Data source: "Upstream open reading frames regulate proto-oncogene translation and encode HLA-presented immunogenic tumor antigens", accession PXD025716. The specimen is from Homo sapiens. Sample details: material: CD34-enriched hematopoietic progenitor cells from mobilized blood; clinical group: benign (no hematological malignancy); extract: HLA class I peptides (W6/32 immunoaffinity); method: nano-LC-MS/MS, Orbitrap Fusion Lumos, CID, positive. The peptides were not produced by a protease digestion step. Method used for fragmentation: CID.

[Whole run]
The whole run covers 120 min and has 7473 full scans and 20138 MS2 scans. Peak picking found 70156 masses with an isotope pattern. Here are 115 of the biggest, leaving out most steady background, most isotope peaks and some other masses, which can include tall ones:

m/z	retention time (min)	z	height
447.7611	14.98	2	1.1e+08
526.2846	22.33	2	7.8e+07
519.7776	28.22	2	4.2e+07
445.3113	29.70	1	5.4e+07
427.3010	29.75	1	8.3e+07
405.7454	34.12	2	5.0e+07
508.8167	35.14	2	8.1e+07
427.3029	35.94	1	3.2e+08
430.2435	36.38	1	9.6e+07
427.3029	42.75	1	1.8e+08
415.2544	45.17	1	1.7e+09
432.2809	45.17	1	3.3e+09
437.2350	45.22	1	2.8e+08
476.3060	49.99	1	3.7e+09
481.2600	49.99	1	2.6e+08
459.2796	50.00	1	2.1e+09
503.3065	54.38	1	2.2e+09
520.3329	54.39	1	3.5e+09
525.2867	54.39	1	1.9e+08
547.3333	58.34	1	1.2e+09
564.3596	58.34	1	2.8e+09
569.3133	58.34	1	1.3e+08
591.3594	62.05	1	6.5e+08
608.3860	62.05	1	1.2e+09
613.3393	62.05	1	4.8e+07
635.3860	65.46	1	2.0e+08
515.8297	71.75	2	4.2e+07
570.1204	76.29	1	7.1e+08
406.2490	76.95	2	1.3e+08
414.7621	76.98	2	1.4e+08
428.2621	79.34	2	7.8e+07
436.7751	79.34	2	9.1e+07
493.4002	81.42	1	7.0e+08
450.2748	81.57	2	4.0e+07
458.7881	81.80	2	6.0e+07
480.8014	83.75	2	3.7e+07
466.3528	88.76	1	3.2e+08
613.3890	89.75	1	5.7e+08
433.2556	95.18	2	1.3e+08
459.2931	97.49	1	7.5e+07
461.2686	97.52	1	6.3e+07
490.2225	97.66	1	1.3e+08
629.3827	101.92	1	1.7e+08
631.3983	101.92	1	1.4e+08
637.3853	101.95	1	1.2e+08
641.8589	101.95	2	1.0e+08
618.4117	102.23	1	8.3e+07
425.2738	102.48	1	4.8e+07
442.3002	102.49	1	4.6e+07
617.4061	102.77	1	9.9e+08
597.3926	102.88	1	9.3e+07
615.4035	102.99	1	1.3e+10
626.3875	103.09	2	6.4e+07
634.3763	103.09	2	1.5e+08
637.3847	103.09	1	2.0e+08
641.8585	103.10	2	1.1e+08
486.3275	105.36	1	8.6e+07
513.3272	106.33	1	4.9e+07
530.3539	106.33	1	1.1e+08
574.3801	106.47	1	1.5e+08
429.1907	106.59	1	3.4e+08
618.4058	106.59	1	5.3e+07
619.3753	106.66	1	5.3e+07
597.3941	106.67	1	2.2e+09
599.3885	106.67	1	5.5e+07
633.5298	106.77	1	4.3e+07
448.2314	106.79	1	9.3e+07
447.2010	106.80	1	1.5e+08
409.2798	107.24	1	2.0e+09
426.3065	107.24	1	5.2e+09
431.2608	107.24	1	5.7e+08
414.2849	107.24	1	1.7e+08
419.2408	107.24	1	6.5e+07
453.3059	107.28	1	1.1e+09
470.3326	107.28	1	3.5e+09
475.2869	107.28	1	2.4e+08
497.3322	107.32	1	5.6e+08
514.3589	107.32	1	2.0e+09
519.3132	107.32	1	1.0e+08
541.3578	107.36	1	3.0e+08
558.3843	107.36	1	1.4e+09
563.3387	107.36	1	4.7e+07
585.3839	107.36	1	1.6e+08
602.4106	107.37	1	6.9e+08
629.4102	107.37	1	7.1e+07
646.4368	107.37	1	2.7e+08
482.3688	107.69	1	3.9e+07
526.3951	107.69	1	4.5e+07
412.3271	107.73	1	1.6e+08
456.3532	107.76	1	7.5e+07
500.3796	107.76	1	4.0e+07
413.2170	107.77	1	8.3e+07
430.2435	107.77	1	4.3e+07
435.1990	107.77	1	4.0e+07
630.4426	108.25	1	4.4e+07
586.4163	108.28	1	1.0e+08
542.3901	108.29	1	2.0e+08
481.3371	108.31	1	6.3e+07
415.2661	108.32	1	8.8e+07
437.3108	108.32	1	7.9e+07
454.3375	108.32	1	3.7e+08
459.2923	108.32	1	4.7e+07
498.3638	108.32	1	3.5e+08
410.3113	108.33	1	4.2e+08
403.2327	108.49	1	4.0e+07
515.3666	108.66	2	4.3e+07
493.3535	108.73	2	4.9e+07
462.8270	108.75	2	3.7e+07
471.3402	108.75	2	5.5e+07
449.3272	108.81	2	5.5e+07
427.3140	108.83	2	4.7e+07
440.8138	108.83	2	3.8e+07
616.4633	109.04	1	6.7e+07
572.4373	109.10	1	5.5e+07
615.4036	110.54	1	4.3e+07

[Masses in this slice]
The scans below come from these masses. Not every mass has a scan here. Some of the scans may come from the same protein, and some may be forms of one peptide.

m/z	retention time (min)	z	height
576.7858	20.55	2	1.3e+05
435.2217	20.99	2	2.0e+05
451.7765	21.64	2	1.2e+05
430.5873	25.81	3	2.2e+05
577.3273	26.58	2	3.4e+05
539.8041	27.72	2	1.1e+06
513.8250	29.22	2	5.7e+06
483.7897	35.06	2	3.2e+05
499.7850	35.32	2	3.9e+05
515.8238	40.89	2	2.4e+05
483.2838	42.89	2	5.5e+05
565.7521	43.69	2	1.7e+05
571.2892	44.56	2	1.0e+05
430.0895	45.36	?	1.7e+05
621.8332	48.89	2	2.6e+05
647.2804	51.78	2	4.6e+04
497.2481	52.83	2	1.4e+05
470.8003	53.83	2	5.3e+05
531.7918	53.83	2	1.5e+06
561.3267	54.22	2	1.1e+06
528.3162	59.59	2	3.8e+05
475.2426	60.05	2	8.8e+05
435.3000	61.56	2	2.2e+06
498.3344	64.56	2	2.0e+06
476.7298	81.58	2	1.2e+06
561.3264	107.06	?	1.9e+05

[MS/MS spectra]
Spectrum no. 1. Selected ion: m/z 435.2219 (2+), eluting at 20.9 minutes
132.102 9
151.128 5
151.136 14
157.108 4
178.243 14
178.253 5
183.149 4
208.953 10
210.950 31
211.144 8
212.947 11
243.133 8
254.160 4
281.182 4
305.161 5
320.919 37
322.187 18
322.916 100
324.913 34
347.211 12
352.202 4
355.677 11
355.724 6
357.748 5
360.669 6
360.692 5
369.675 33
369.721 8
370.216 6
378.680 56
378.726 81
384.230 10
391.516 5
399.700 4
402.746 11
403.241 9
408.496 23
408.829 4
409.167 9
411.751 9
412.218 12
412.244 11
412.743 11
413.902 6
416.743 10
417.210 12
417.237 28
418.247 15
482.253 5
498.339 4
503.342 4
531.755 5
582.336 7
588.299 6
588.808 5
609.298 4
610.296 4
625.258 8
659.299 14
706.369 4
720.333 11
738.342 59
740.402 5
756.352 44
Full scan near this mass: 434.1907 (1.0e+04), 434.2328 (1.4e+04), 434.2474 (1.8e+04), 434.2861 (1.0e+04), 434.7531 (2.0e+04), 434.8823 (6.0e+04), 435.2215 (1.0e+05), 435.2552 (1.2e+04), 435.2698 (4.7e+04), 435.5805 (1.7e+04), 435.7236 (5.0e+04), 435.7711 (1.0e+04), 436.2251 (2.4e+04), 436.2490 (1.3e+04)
Proposed sequence: IPSHSSEL
Certainty: very likely
Fragment annotation: 132.10 (y1+); 183.15 (a2+); 211.14 (b2+); 243.13 (y2-H2O+); 360.67 (b7-H2O++); 369.68 (b7++); 378.68 (y7++); 609.30 (b6+); 625.26 (int PSHSSE); 659.30 (y6+); 720.33 (b7-H2O+); 738.34 (b7+); 756.35 (y7+)

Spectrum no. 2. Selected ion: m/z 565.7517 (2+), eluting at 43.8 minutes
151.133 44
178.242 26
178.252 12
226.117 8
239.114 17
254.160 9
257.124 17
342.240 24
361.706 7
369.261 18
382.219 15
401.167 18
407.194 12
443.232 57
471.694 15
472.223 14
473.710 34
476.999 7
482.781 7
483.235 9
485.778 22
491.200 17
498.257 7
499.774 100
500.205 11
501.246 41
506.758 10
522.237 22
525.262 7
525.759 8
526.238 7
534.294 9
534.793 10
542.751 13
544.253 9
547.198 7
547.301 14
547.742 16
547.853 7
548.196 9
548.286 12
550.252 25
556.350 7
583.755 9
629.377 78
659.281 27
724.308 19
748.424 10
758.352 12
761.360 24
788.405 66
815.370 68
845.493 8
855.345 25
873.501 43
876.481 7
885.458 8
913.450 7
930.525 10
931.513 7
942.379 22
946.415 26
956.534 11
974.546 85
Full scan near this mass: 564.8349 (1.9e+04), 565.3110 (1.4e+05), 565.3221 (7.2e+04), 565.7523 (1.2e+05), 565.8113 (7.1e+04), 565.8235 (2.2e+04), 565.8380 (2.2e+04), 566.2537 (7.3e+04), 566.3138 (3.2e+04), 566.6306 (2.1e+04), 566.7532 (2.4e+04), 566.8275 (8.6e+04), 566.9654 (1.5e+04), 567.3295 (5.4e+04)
Proposed sequence: SPMGVDHMSGL
Certainty: near certain
Fragment annotation: 407.19 (y4+); 471.69 (b9++); 472.22 (b5+); 473.71 (y9++); 491.20 (b10-H2O++); 500.21 (b10++); 522.24 (y10++); 544.25 (y5+); 659.28 (y6+); 724.31 (b7+); 758.35 (y7+); 815.37 (y8+); 855.35 (b8+); 942.38 (b9+); 946.42 (y9+)
Probable co-eluting peptide: RVLPYPFTH (2+, m/z 565.31): 257.12 (y2+); 369.26 (b3+); 501.25 (y4+); 629.38 (b5+); 761.36 (y6+); 873.50 (b7+); 974.55 (b8+)

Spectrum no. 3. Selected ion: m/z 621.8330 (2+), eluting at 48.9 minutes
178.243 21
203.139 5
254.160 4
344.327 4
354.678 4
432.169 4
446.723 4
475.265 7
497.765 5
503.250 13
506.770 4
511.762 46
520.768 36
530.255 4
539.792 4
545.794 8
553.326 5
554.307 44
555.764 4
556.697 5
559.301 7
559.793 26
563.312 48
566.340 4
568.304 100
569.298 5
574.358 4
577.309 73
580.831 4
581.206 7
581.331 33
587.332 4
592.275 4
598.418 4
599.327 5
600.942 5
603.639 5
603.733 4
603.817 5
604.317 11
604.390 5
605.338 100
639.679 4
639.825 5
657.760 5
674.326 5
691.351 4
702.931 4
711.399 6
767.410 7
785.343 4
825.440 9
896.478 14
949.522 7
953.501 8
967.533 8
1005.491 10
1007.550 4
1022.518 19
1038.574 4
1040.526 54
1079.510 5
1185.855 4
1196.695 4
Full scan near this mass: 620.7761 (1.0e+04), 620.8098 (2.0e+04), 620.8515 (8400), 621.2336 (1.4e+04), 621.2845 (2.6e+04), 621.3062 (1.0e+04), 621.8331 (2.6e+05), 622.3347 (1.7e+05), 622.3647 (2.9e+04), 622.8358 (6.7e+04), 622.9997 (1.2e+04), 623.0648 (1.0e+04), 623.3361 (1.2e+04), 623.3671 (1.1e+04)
Proposed sequence: WPRIASNAGSIA
Certainty: near certain
Fragment annotation: 203.14 (y2+); 254.16 (int PR); 511.76 (b10-H2O++); 520.77 (b10++); 553.33 (b4+); 568.30 (b11-H2O++); 577.31 (b11++); 711.40 (b6+); 825.44 (b7+); 896.48 (b8+); 953.50 (b9+); 1022.52 (b10-H2O+); 1038.57 (y11-H2O+); 1040.53 (b10+)

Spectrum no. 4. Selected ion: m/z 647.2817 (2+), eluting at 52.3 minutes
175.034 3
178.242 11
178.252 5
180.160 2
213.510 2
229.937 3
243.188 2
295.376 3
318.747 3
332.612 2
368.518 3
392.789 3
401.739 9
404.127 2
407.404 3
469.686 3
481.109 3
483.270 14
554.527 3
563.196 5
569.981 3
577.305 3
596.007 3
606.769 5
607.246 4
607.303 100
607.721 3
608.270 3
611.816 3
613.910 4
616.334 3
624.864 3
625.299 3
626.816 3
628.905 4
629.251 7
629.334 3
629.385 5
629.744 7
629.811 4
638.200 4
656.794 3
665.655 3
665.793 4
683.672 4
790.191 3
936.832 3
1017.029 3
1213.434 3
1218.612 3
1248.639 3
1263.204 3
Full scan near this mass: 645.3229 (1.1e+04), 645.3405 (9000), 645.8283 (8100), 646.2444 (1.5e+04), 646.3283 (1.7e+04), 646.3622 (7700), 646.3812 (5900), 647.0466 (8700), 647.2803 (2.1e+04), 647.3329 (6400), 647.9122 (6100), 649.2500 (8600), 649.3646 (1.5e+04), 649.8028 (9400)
Proposed sequence: unassigned

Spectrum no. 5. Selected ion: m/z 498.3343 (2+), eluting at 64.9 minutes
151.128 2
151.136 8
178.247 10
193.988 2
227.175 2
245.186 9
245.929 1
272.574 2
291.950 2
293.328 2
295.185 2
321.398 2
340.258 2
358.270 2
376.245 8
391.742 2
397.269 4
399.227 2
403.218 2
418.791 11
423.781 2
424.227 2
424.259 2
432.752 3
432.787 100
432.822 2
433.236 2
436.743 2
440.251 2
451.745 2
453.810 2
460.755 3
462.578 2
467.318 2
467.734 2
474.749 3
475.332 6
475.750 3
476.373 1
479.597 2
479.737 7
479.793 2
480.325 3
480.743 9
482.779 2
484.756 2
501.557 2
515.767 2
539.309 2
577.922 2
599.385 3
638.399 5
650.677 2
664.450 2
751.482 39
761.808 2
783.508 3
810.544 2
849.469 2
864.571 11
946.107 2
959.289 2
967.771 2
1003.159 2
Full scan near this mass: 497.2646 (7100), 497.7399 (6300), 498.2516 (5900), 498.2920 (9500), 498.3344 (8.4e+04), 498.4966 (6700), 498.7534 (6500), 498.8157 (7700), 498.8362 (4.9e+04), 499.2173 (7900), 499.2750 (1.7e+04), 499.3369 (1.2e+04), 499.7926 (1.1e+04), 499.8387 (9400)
Proposed sequence: LIPRASLLL
Certainty: very likely
Also possible: APRTVLLLL (long shot)
More than one peptide fits the precursor and some of the fragments.
Fragment annotation (top candidate): 227.18 (b2+); 245.19 (y2+); 340.26 (y3-H2O+); 358.27 (y3+); 376.25 (b7++); 423.78 (b8-H2O++); 432.79 (b8++); 480.33 (b4+); 638.40 (b6+); 751.48 (b7+); 864.57 (b8+)

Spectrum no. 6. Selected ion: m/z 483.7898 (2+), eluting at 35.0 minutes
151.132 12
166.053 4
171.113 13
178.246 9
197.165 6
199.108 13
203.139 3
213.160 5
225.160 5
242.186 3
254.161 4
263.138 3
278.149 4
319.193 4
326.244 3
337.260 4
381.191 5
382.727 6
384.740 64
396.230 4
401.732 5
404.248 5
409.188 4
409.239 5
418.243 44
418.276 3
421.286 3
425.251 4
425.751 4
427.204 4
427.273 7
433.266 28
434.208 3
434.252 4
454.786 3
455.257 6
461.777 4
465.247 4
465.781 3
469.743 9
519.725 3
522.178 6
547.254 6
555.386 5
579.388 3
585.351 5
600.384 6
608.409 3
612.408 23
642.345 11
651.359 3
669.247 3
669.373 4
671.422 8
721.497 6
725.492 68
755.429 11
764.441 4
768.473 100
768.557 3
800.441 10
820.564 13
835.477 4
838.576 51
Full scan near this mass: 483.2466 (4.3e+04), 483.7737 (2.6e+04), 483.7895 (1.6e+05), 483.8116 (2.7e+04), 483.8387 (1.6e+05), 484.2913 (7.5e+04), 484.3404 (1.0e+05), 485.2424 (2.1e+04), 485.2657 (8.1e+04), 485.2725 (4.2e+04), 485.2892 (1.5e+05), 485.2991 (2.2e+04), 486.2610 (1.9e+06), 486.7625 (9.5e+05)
Proposed sequence: TPPAQRLAL
Certainty: near certain
Fragment annotation: 171.11 (a2+); 199.11 (b2+); 203.14 (y2+); 278.15 (b3-H2O+); 382.73 (b7++); 384.74 (y7++); 409.24 (b8-H2O++); 418.24 (b8++); 433.27 (y8++); 600.38 (y5+); 651.36 (b6+); 671.42 (y6+); 764.44 (b7+); 768.47 (y7+); 835.48 (b8+)
Probable co-eluting peptide: KLLGPVLVK (2+, m/z 483.84): 242.19 (b2+); 555.39 (y5+); 608.41 (b6+); 612.41 (y6+); 721.50 (b7+); 725.49 (y7+); 820.56 (b8+); 838.58 (y8+)

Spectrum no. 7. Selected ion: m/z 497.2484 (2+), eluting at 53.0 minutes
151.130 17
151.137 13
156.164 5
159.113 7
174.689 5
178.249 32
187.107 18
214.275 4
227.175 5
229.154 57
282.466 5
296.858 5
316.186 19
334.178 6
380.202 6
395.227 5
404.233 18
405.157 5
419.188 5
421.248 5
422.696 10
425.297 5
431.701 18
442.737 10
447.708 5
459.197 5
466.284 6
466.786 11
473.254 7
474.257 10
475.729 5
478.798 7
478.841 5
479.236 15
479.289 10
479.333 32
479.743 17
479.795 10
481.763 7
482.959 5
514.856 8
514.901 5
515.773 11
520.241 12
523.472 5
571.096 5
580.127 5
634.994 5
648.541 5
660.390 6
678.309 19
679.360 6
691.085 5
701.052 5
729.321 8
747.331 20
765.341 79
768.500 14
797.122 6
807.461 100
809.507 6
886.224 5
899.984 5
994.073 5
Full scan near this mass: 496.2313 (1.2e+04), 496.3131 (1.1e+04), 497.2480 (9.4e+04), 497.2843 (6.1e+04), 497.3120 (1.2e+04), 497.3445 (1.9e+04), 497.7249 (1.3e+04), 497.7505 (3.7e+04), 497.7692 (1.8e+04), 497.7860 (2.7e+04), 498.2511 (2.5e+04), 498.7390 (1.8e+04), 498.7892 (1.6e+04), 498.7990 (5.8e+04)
Proposed sequence: SPFSTSASPL
Certainty: very likely
Fragment annotation: 229.15 (y2+); 316.19 (y3+); 419.19 (b4+); 474.26 (y5+); 520.24 (b5+); 678.31 (b7+); 747.33 (b8-H2O+); 765.34 (b8+)

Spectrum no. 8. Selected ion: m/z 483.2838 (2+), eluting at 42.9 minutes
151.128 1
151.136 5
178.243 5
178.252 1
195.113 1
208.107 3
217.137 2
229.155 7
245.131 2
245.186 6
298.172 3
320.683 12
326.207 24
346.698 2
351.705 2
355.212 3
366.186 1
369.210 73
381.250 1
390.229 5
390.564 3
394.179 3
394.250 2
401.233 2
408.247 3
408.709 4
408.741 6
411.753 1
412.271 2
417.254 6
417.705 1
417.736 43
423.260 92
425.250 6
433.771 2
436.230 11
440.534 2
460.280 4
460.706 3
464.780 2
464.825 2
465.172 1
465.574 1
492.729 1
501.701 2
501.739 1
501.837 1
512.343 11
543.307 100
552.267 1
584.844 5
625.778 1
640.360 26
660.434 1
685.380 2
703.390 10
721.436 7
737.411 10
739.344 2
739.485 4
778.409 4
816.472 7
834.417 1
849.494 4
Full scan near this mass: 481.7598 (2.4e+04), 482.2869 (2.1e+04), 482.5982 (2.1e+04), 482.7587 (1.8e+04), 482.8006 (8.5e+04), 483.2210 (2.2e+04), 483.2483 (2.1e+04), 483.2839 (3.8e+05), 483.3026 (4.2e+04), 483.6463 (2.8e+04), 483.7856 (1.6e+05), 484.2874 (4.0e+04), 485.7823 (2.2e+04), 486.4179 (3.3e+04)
Proposed sequence: MIRAAPPPL
Certainty: near certain
Fragment annotation: 195.11 (int PP); 217.14 (a2+); 229.16 (y2+); 245.13 (b2+); 320.68 (b6++); 326.21 (y3+); 369.21 (b7++); 401.23 (b3+); 417.74 (b8++); 423.26 (y4+); 543.31 (b5+); 640.36 (b6+); 721.44 (y7+); 737.41 (b7+)

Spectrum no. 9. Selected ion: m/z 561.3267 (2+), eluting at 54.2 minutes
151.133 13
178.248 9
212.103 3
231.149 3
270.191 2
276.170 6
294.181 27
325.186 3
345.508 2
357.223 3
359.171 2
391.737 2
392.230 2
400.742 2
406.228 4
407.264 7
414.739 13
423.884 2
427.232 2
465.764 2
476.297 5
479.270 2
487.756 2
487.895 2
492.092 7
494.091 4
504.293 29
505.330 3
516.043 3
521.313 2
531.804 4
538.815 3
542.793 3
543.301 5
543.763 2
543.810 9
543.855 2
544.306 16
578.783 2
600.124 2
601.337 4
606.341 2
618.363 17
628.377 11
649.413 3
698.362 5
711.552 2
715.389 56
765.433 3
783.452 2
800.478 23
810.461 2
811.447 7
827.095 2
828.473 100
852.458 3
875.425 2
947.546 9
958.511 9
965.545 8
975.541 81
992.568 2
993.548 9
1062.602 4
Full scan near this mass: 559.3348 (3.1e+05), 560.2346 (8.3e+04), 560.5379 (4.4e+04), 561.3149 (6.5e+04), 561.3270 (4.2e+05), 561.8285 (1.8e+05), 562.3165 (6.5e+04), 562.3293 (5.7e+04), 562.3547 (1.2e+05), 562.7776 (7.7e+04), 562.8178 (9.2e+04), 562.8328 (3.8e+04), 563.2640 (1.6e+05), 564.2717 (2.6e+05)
Proposed sequence: RLSFPNLFK
Certainty: near certain
Fragment annotation: 212.10 (int PN); 270.19 (b2+); 276.17 (y2-H2O+); 294.18 (y2+); 325.19 (int PNL); 357.22 (b3+); 359.17 (int FPN); 406.23 (b7-NH3++); 407.26 (y3+); 414.74 (b7++); 476.30 (a4+); 479.27 (b8-H2O++); 504.29 (b4+); 521.31 (y4+); 601.34 (b5+); 618.36 (y5+); 698.36 (b6-NH3+); 715.39 (b6+); 765.43 (y6+); 800.48 (a7+); 810.46 (b7-H2O+); 811.45 (b7-NH3+); 828.47 (b7+); 852.46 (y7+); 947.55 (y8-H2O+); 958.51 (b8-NH3+); 965.55 (y8+); 975.54 (b8+)

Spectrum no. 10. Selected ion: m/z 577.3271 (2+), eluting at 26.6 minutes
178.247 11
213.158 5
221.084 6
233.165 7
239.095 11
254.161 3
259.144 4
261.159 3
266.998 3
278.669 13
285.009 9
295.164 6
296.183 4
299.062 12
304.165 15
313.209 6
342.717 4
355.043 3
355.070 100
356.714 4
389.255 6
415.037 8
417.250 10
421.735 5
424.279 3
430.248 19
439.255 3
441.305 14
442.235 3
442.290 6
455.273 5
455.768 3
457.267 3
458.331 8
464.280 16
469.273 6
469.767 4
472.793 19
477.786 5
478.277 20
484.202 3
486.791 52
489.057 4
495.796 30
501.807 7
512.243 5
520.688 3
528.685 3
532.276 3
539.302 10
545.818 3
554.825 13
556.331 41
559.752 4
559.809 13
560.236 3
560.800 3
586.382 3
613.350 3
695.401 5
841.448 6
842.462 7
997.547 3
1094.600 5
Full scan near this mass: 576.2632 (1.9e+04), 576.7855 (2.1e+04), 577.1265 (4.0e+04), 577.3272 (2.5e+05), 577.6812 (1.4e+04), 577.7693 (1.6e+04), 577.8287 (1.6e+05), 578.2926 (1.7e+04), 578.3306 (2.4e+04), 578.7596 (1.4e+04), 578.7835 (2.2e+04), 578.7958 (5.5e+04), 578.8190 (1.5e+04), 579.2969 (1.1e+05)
Proposed sequence: RRKDGVFLY
Certainty: near certain
Fragment annotation: 278.67 (b4++); 295.16 (y2+); 296.18 (b2-NH3+); 304.17 (int GVF); 313.21 (b2+); 356.71 (b6++); 417.25 (int GVFL); 421.74 (b7-NH3++); 424.28 (b3-NH3+); 430.25 (b7++); 441.31 (b3+); 442.24 (y3+); 477.79 (b8-H2O++); 478.28 (b8-NH3++); 486.79 (b8++); 539.30 (b4-NH3+); 556.33 (b4+); 613.35 (b5+); 695.40 (b6-NH3+); 841.45 (y7+); 842.46 (b7-NH3+); 997.55 (y8+)

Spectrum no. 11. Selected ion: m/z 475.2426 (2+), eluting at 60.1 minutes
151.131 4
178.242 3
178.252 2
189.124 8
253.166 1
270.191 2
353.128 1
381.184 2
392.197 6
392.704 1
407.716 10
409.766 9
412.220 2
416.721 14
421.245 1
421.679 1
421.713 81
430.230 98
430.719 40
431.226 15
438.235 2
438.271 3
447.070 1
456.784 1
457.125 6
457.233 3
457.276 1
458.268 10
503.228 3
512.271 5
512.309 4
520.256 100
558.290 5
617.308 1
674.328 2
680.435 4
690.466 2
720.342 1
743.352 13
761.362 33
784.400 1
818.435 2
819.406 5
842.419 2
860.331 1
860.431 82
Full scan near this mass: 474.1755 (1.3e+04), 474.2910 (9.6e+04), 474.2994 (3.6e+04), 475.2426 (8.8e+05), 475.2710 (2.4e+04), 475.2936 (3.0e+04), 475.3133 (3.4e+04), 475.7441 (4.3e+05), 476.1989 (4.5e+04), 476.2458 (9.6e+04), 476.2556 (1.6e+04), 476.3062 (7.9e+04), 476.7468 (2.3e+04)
Proposed sequence: FPFQPGSVA
Certainty: near certain
Fragment annotation: 189.12 (y2+); 392.20 (b3+); 412.22 (y5-H2O+); 430.23 (y5+); 503.23 (b4-NH3+); 520.26 (b4+); 558.29 (y6+); 617.31 (b5+); 674.33 (b6+); 743.35 (b7-H2O+); 761.36 (b7+); 784.40 (y8-H2O+); 842.42 (b8-H2O+); 860.43 (b8+)

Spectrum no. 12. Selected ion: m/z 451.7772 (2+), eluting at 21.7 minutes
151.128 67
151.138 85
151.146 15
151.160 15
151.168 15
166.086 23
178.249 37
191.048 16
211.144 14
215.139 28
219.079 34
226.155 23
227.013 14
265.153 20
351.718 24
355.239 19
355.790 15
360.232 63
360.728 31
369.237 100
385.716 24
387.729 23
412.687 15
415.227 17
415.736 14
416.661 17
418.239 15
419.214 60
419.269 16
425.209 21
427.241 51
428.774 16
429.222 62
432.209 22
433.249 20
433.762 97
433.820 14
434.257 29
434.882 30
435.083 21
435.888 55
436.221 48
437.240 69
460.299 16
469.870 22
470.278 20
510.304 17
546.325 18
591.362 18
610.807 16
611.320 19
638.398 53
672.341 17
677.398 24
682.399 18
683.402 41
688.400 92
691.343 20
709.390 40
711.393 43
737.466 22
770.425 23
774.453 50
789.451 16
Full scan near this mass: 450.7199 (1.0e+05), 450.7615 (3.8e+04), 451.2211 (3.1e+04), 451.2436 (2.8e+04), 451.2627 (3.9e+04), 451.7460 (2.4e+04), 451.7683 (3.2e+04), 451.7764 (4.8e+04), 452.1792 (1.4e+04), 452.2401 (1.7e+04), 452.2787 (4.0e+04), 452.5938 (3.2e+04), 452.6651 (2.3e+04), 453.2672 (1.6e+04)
Proposed sequence: KPGQVKVF
Certainty: very likely
Fragment annotation: 166.09 (y1+); 226.16 (b2+); 265.15 (y2+); 360.23 (b7-H2O++); 369.24 (b7++); 387.73 (y7++); 510.30 (b5+); 638.40 (b6+); 677.40 (y6+); 737.47 (b7+); 774.45 (y7+)

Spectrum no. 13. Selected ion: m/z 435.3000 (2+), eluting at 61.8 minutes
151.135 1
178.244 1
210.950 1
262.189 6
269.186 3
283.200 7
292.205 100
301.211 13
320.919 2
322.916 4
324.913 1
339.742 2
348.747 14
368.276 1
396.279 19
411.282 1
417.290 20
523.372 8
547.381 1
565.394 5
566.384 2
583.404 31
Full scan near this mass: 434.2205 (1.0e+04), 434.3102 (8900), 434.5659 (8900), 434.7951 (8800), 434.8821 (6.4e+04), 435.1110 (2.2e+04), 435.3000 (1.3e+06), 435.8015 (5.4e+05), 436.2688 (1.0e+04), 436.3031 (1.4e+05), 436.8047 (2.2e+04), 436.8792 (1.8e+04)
Proposed sequence: unidentified

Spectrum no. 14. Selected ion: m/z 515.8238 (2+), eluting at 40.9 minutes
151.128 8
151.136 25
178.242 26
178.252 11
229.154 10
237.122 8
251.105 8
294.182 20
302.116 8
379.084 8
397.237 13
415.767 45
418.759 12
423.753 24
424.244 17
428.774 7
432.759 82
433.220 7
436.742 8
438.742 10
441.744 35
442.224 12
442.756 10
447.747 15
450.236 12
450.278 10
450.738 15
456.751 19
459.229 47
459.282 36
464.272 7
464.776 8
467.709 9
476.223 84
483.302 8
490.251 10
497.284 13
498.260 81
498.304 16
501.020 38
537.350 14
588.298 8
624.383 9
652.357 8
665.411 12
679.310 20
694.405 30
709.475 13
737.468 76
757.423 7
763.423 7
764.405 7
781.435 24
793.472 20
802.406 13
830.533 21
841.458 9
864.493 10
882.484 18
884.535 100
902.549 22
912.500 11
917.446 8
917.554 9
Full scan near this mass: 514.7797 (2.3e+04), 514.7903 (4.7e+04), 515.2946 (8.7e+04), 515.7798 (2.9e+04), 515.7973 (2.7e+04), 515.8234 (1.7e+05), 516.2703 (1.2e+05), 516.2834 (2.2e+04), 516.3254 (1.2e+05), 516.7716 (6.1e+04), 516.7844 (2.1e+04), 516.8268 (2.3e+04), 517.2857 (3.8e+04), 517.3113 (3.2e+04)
Proposed sequence: LSGPRLLFK
Certainty: near certain
Fragment annotation: 294.18 (y2+); 415.77 (y7++); 450.28 (y8-H2O++); 459.28 (y8++); 624.38 (b6+); 709.48 (a7+); 737.47 (b7+); 830.53 (y7+); 884.54 (b8+); 917.55 (y8+)

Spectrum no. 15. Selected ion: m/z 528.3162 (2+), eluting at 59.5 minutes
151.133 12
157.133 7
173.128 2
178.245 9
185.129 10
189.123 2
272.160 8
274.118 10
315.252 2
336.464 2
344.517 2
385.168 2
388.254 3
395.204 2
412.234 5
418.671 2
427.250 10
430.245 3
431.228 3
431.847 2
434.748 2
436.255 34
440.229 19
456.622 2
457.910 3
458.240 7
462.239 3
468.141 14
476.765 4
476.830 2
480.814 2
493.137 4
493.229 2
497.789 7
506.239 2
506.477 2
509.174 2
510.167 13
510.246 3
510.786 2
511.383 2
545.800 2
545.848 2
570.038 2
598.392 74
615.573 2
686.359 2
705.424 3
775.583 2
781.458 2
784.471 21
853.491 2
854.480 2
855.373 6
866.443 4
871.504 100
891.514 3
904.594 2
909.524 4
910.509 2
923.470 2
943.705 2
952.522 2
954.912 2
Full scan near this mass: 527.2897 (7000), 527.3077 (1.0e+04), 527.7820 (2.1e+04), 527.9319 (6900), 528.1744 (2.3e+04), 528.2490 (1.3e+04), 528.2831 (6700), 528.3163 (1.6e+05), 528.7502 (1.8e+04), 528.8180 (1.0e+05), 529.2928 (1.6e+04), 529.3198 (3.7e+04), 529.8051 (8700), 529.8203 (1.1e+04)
Proposed sequence: AISWPLLQK
Certainty: near certain
Fragment annotation: 157.13 (a2+); 185.13 (b2+); 272.16 (b3+); 274.12 (int SW); 388.25 (y3+); 427.25 (y7-H2O++); 430.25 (a4+); 436.26 (y7++); 440.23 (b4-H2O+); 458.24 (b4+); 598.39 (y5+); 781.46 (b7+); 784.47 (y6+); 853.49 (y7-H2O+); 854.48 (y7-NH3+); 871.50 (y7+); 891.51 (b8-H2O+); 909.52 (b8+)

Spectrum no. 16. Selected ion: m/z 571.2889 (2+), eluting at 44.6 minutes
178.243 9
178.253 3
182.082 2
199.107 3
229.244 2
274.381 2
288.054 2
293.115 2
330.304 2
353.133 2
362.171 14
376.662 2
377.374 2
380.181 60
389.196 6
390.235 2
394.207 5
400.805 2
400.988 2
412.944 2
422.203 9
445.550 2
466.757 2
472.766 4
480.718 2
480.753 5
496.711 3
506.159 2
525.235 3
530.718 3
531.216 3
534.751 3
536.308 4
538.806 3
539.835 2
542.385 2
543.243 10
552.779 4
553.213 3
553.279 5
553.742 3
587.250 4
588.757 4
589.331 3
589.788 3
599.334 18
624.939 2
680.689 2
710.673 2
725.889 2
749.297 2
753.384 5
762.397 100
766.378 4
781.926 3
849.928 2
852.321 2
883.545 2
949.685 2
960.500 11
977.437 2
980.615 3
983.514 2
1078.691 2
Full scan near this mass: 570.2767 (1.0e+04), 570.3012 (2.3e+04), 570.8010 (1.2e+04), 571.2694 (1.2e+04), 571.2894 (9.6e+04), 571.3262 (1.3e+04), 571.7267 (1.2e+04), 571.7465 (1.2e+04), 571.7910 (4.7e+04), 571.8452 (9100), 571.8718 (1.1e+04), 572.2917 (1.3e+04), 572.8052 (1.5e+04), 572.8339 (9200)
Proposed sequence: RTMPIYPTY
Certainty: near certain
Fragment annotation: 182.08 (y1+); 199.11 (int PT); 362.17 (y3-H2O+); 380.18 (y3+); 389.20 (b3+); 480.75 (b8++); 525.24 (y4-H2O+); 543.24 (y4+); 599.33 (b5+); 753.38 (y6+); 762.40 (b6+); 960.50 (b8+)

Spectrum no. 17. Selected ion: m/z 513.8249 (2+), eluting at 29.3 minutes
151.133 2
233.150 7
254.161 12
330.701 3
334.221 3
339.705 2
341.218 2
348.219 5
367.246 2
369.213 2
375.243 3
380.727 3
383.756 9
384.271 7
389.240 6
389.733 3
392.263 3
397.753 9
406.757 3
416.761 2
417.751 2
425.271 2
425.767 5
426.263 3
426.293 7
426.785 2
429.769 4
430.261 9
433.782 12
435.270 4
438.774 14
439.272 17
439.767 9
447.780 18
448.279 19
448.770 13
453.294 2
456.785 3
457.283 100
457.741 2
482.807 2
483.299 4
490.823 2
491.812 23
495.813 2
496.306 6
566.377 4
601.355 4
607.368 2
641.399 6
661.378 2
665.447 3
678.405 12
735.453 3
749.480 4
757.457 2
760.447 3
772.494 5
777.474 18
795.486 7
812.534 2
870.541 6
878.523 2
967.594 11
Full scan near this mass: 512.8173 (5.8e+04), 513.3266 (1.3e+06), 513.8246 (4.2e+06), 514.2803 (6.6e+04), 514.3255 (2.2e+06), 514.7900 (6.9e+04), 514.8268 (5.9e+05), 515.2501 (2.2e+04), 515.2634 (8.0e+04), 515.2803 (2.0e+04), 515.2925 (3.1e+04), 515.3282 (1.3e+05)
Proposed sequence: unassigned

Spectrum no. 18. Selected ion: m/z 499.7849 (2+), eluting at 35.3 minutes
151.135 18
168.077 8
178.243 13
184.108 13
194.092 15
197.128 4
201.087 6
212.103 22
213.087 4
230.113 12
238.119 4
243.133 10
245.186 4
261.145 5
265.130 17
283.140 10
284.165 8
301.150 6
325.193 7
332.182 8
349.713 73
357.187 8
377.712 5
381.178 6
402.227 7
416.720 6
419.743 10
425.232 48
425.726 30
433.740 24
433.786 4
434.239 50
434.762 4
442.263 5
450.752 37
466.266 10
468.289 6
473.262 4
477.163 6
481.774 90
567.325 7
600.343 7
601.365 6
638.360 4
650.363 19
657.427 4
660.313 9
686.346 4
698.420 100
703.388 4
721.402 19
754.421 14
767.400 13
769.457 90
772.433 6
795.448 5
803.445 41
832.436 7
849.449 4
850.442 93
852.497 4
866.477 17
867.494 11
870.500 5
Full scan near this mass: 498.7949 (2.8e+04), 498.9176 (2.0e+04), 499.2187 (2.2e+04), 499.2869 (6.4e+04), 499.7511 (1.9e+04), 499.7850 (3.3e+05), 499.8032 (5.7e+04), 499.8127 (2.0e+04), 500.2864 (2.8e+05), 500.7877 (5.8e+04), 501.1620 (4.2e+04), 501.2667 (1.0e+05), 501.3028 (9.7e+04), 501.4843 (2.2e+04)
Proposed sequence: QTAPLRAEL
Certainty: near certain
Fragment annotation: 201.09 (int AE); 212.10 (b2-H2O+); 213.09 (b2-NH3+); 230.11 (b2+); 243.13 (y2-H2O+); 261.15 (y2+); 283.14 (b3-H2O+); 301.15 (b3+); 325.19 (b6-H2O++); 332.18 (y3+); 349.71 (y6++); 357.19 (int RAE); 381.18 (b4-NH3+); 425.23 (b8-H2O++); 425.73 (b8-NH3++); 434.24 (b8++); 567.33 (int PLRAE); 601.37 (y5+); 650.36 (b6-NH3+); 698.42 (y6+); 721.40 (b7-NH3+); 769.46 (y7+); 850.44 (b8-NH3+); 852.50 (y8-H2O+); 870.50 (y8+)

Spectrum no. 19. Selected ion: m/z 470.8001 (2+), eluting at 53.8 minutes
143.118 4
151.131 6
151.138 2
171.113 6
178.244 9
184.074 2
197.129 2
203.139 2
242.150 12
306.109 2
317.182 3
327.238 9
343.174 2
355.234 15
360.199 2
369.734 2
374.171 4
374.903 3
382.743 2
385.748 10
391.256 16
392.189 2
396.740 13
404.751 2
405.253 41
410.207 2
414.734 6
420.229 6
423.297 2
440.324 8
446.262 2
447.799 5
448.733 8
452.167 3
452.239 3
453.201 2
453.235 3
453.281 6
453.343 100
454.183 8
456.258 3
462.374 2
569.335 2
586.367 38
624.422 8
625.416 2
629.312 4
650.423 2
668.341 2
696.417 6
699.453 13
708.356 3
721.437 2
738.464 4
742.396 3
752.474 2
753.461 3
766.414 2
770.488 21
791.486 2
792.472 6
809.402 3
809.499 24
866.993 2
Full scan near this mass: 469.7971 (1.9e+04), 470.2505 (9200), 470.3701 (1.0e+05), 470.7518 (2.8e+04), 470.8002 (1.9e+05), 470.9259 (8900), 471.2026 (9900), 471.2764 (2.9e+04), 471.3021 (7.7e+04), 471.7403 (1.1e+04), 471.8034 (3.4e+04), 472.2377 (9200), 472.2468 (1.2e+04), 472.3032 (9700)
Proposed sequence: GIALLRNAL
Certainty: near certain
Fragment annotation: 143.12 (a2+); 171.11 (b2+); 203.14 (y2+); 242.15 (b3+); 317.18 (y3+); 327.24 (a4+); 355.23 (b4+); 369.73 (b7++); 385.75 (y7++); 396.74 (b8-NH3++); 405.25 (b8++); 456.26 (y4-NH3+); 569.34 (y5-NH3+); 586.37 (y5+); 624.42 (b6+); 699.45 (y6+); 721.44 (b7-NH3+); 738.46 (b7+); 753.46 (y7-NH3+); 770.49 (y7+); 791.49 (b8-H2O+); 792.47 (b8-NH3+); 809.50 (b8+)

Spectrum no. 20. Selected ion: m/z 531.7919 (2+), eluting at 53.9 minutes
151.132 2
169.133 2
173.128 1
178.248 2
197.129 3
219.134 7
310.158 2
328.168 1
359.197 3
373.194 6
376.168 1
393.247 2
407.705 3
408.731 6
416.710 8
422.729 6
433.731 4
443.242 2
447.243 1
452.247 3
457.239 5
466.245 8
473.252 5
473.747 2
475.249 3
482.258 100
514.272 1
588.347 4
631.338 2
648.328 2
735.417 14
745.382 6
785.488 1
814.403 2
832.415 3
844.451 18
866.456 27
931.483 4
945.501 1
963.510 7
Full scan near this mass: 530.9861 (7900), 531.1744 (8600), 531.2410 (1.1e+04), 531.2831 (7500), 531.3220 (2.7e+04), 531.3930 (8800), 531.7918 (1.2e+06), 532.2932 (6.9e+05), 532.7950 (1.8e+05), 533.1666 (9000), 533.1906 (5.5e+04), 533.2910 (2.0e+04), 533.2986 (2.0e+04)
Proposed sequence: VPMFRNVSL
Certainty: near certain
Fragment annotation: 169.13 (a2+); 197.13 (b2+); 219.13 (y2+); 310.16 (b3-H2O+); 328.17 (b3+); 373.19 (b6++); 376.17 (int PMF); 422.73 (b7++); 433.73 (y7++); 457.24 (b8-H2O++); 466.25 (b8++); 473.25 (y8-H2O++); 473.75 (y8-NH3++); 482.26 (y8++); 588.35 (y5+); 631.34 (b5+); 735.42 (y6+); 745.38 (b6+); 844.45 (b7+); 866.46 (y7+); 931.48 (b8+); 945.50 (y8-H2O+); 963.51 (y8+)

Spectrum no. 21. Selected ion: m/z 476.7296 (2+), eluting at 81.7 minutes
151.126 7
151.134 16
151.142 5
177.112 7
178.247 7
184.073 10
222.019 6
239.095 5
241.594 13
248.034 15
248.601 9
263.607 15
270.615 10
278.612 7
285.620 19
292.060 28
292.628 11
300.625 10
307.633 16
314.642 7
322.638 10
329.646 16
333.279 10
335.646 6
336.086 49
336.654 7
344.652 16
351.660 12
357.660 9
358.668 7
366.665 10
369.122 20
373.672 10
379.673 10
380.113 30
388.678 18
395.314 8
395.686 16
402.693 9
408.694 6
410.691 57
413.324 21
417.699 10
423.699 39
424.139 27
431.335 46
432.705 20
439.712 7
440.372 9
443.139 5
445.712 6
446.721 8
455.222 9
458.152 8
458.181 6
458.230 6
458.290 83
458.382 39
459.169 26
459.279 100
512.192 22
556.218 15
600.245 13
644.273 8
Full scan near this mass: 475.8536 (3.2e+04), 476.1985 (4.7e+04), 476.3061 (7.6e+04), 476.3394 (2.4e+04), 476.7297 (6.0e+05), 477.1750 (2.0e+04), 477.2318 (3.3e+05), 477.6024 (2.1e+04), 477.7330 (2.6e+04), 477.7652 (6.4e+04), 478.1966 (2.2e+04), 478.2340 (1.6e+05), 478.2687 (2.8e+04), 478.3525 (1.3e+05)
Proposed sequence: no confident match

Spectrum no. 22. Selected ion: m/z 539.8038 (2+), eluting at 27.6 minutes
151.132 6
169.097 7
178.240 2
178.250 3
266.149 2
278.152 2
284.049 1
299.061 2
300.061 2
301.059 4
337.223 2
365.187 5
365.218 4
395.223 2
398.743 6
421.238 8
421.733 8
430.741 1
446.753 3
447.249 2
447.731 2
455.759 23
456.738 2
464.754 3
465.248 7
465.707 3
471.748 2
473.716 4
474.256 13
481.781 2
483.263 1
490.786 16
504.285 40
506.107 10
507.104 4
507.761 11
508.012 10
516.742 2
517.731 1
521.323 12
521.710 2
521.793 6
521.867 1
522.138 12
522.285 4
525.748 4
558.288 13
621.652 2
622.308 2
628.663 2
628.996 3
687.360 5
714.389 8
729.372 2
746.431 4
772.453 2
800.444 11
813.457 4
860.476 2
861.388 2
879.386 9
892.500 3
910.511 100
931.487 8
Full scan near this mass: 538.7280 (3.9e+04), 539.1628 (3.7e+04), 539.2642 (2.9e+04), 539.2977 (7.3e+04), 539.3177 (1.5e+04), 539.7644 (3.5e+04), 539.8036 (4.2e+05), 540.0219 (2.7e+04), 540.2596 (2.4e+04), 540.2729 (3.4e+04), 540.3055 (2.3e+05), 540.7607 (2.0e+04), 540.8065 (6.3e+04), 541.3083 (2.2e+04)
Proposed sequence: APPVRPQNSL
Certainty: near certain
Fragment annotation: 169.10 (b2+); 266.15 (b3+); 337.22 (a4+); 365.22 (b4+); 421.73 (b8-H2O++); 430.74 (b8++); 446.75 (y8-H2O++); 447.25 (y8-NH3++); 455.76 (y8++); 465.25 (b9-H2O++); 474.26 (b9++); 504.29 (y9++); 521.32 (b5+); 558.29 (y5+); 714.39 (y6+); 746.43 (b7+); 813.46 (y7+); 860.48 (b8+); 892.50 (y8-H2O+); 910.51 (y8+)

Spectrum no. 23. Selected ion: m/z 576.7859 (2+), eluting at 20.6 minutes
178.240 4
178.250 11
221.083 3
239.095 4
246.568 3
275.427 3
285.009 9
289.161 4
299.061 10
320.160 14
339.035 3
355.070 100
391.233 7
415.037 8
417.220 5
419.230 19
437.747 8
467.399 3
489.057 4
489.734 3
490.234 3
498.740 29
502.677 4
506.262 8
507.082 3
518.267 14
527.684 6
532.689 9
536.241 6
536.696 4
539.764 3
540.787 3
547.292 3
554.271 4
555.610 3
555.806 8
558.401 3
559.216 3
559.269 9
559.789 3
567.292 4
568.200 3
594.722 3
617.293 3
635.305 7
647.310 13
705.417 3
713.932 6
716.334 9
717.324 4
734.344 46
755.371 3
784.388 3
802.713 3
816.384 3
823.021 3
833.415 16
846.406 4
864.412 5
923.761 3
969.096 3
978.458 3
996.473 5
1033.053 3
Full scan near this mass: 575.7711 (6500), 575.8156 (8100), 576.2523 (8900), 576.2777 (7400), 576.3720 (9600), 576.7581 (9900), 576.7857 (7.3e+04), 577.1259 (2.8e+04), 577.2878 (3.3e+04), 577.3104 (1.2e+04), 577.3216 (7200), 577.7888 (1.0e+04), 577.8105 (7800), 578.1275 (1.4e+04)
Proposed sequence: GVYVSETQNR
Certainty: near certain
Fragment annotation: 289.16 (y2+); 320.16 (b3+); 391.23 (a4+); 417.22 (y3+); 419.23 (b4+); 489.73 (y8-H2O++); 490.23 (y8-NH3++); 498.74 (y8++); 506.26 (b5+); 518.27 (y4+); 539.76 (y9-NH3++); 617.29 (b6-H2O+); 635.31 (b6+); 647.31 (y5+); 716.33 (y6-H2O+); 717.32 (y6-NH3+); 734.34 (y6+); 816.38 (y7-NH3+); 833.42 (y7+); 846.41 (b8-H2O+); 864.41 (b8+); 978.46 (b9+); 996.47 (y8+)

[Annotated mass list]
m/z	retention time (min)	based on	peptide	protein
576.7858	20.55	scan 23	GVYVSETQNR	NUP160
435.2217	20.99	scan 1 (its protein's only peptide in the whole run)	IPSHSSEL	RPAIN (rests on one peptide)
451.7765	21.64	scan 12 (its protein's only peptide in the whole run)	KPGQVKVF	OSTF1 (rests on one peptide)
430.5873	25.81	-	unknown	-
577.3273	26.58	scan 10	RRKDGVFLY	RPL23
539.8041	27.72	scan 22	APPVRPQNSL	DENND4C
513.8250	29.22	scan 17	unknown	-
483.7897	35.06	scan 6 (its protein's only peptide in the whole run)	TPPAQRLAL	MMACHC (rests on one peptide)
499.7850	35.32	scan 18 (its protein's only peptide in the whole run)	QTAPLRAEL	PDCD7 (rests on one peptide)
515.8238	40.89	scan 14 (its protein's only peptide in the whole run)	LSGPRLLFK	PNRC2 (rests on one peptide)
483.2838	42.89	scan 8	MIRAAPPPL	CTSA
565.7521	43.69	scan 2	SPMGVDHMSGL	ELAVL1
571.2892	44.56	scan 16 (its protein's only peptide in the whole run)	RTMPIYPTY	ZNFX1 (rests on one peptide)
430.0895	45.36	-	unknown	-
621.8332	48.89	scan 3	WPRIASNAGSIA	RPL23
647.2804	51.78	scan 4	unknown	-
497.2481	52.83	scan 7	SPFSTSASPL	XPO1
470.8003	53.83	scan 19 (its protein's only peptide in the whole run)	GIALLRNAL	ANAPC7 (rests on one peptide)
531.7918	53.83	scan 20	VPMFRNVSL	XPO1
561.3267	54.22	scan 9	RLSFPNLFK	AP5Z1
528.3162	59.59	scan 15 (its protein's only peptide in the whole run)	AISWPLLQK	WDHD1 (rests on one peptide)
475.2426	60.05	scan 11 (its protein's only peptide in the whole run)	FPFQPGSVA	LGALS1 (rests on one peptide)
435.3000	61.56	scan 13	unknown	-
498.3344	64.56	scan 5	LIPRASLLL	AP5Z1
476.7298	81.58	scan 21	unknown	-
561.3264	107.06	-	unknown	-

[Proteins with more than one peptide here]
- Scans 3 and 10: 2 peptides of Large ribosomal subunit protein uL14 (RPL23, P62829). These scans cover residues 89-97 and 129-140 of its 140 residues.
- Scans 5 and 9: 2 peptides of AP-5 complex subunit zeta-1 (AP5Z1, O43299). These scans cover residues 429-437 and 715-723 of its 807 residues.
- Scans 7 and 20: 2 peptides of Exportin-1 (XPO1, O14980). These scans cover residues 257-265 and 384-393 of its 1071 residues.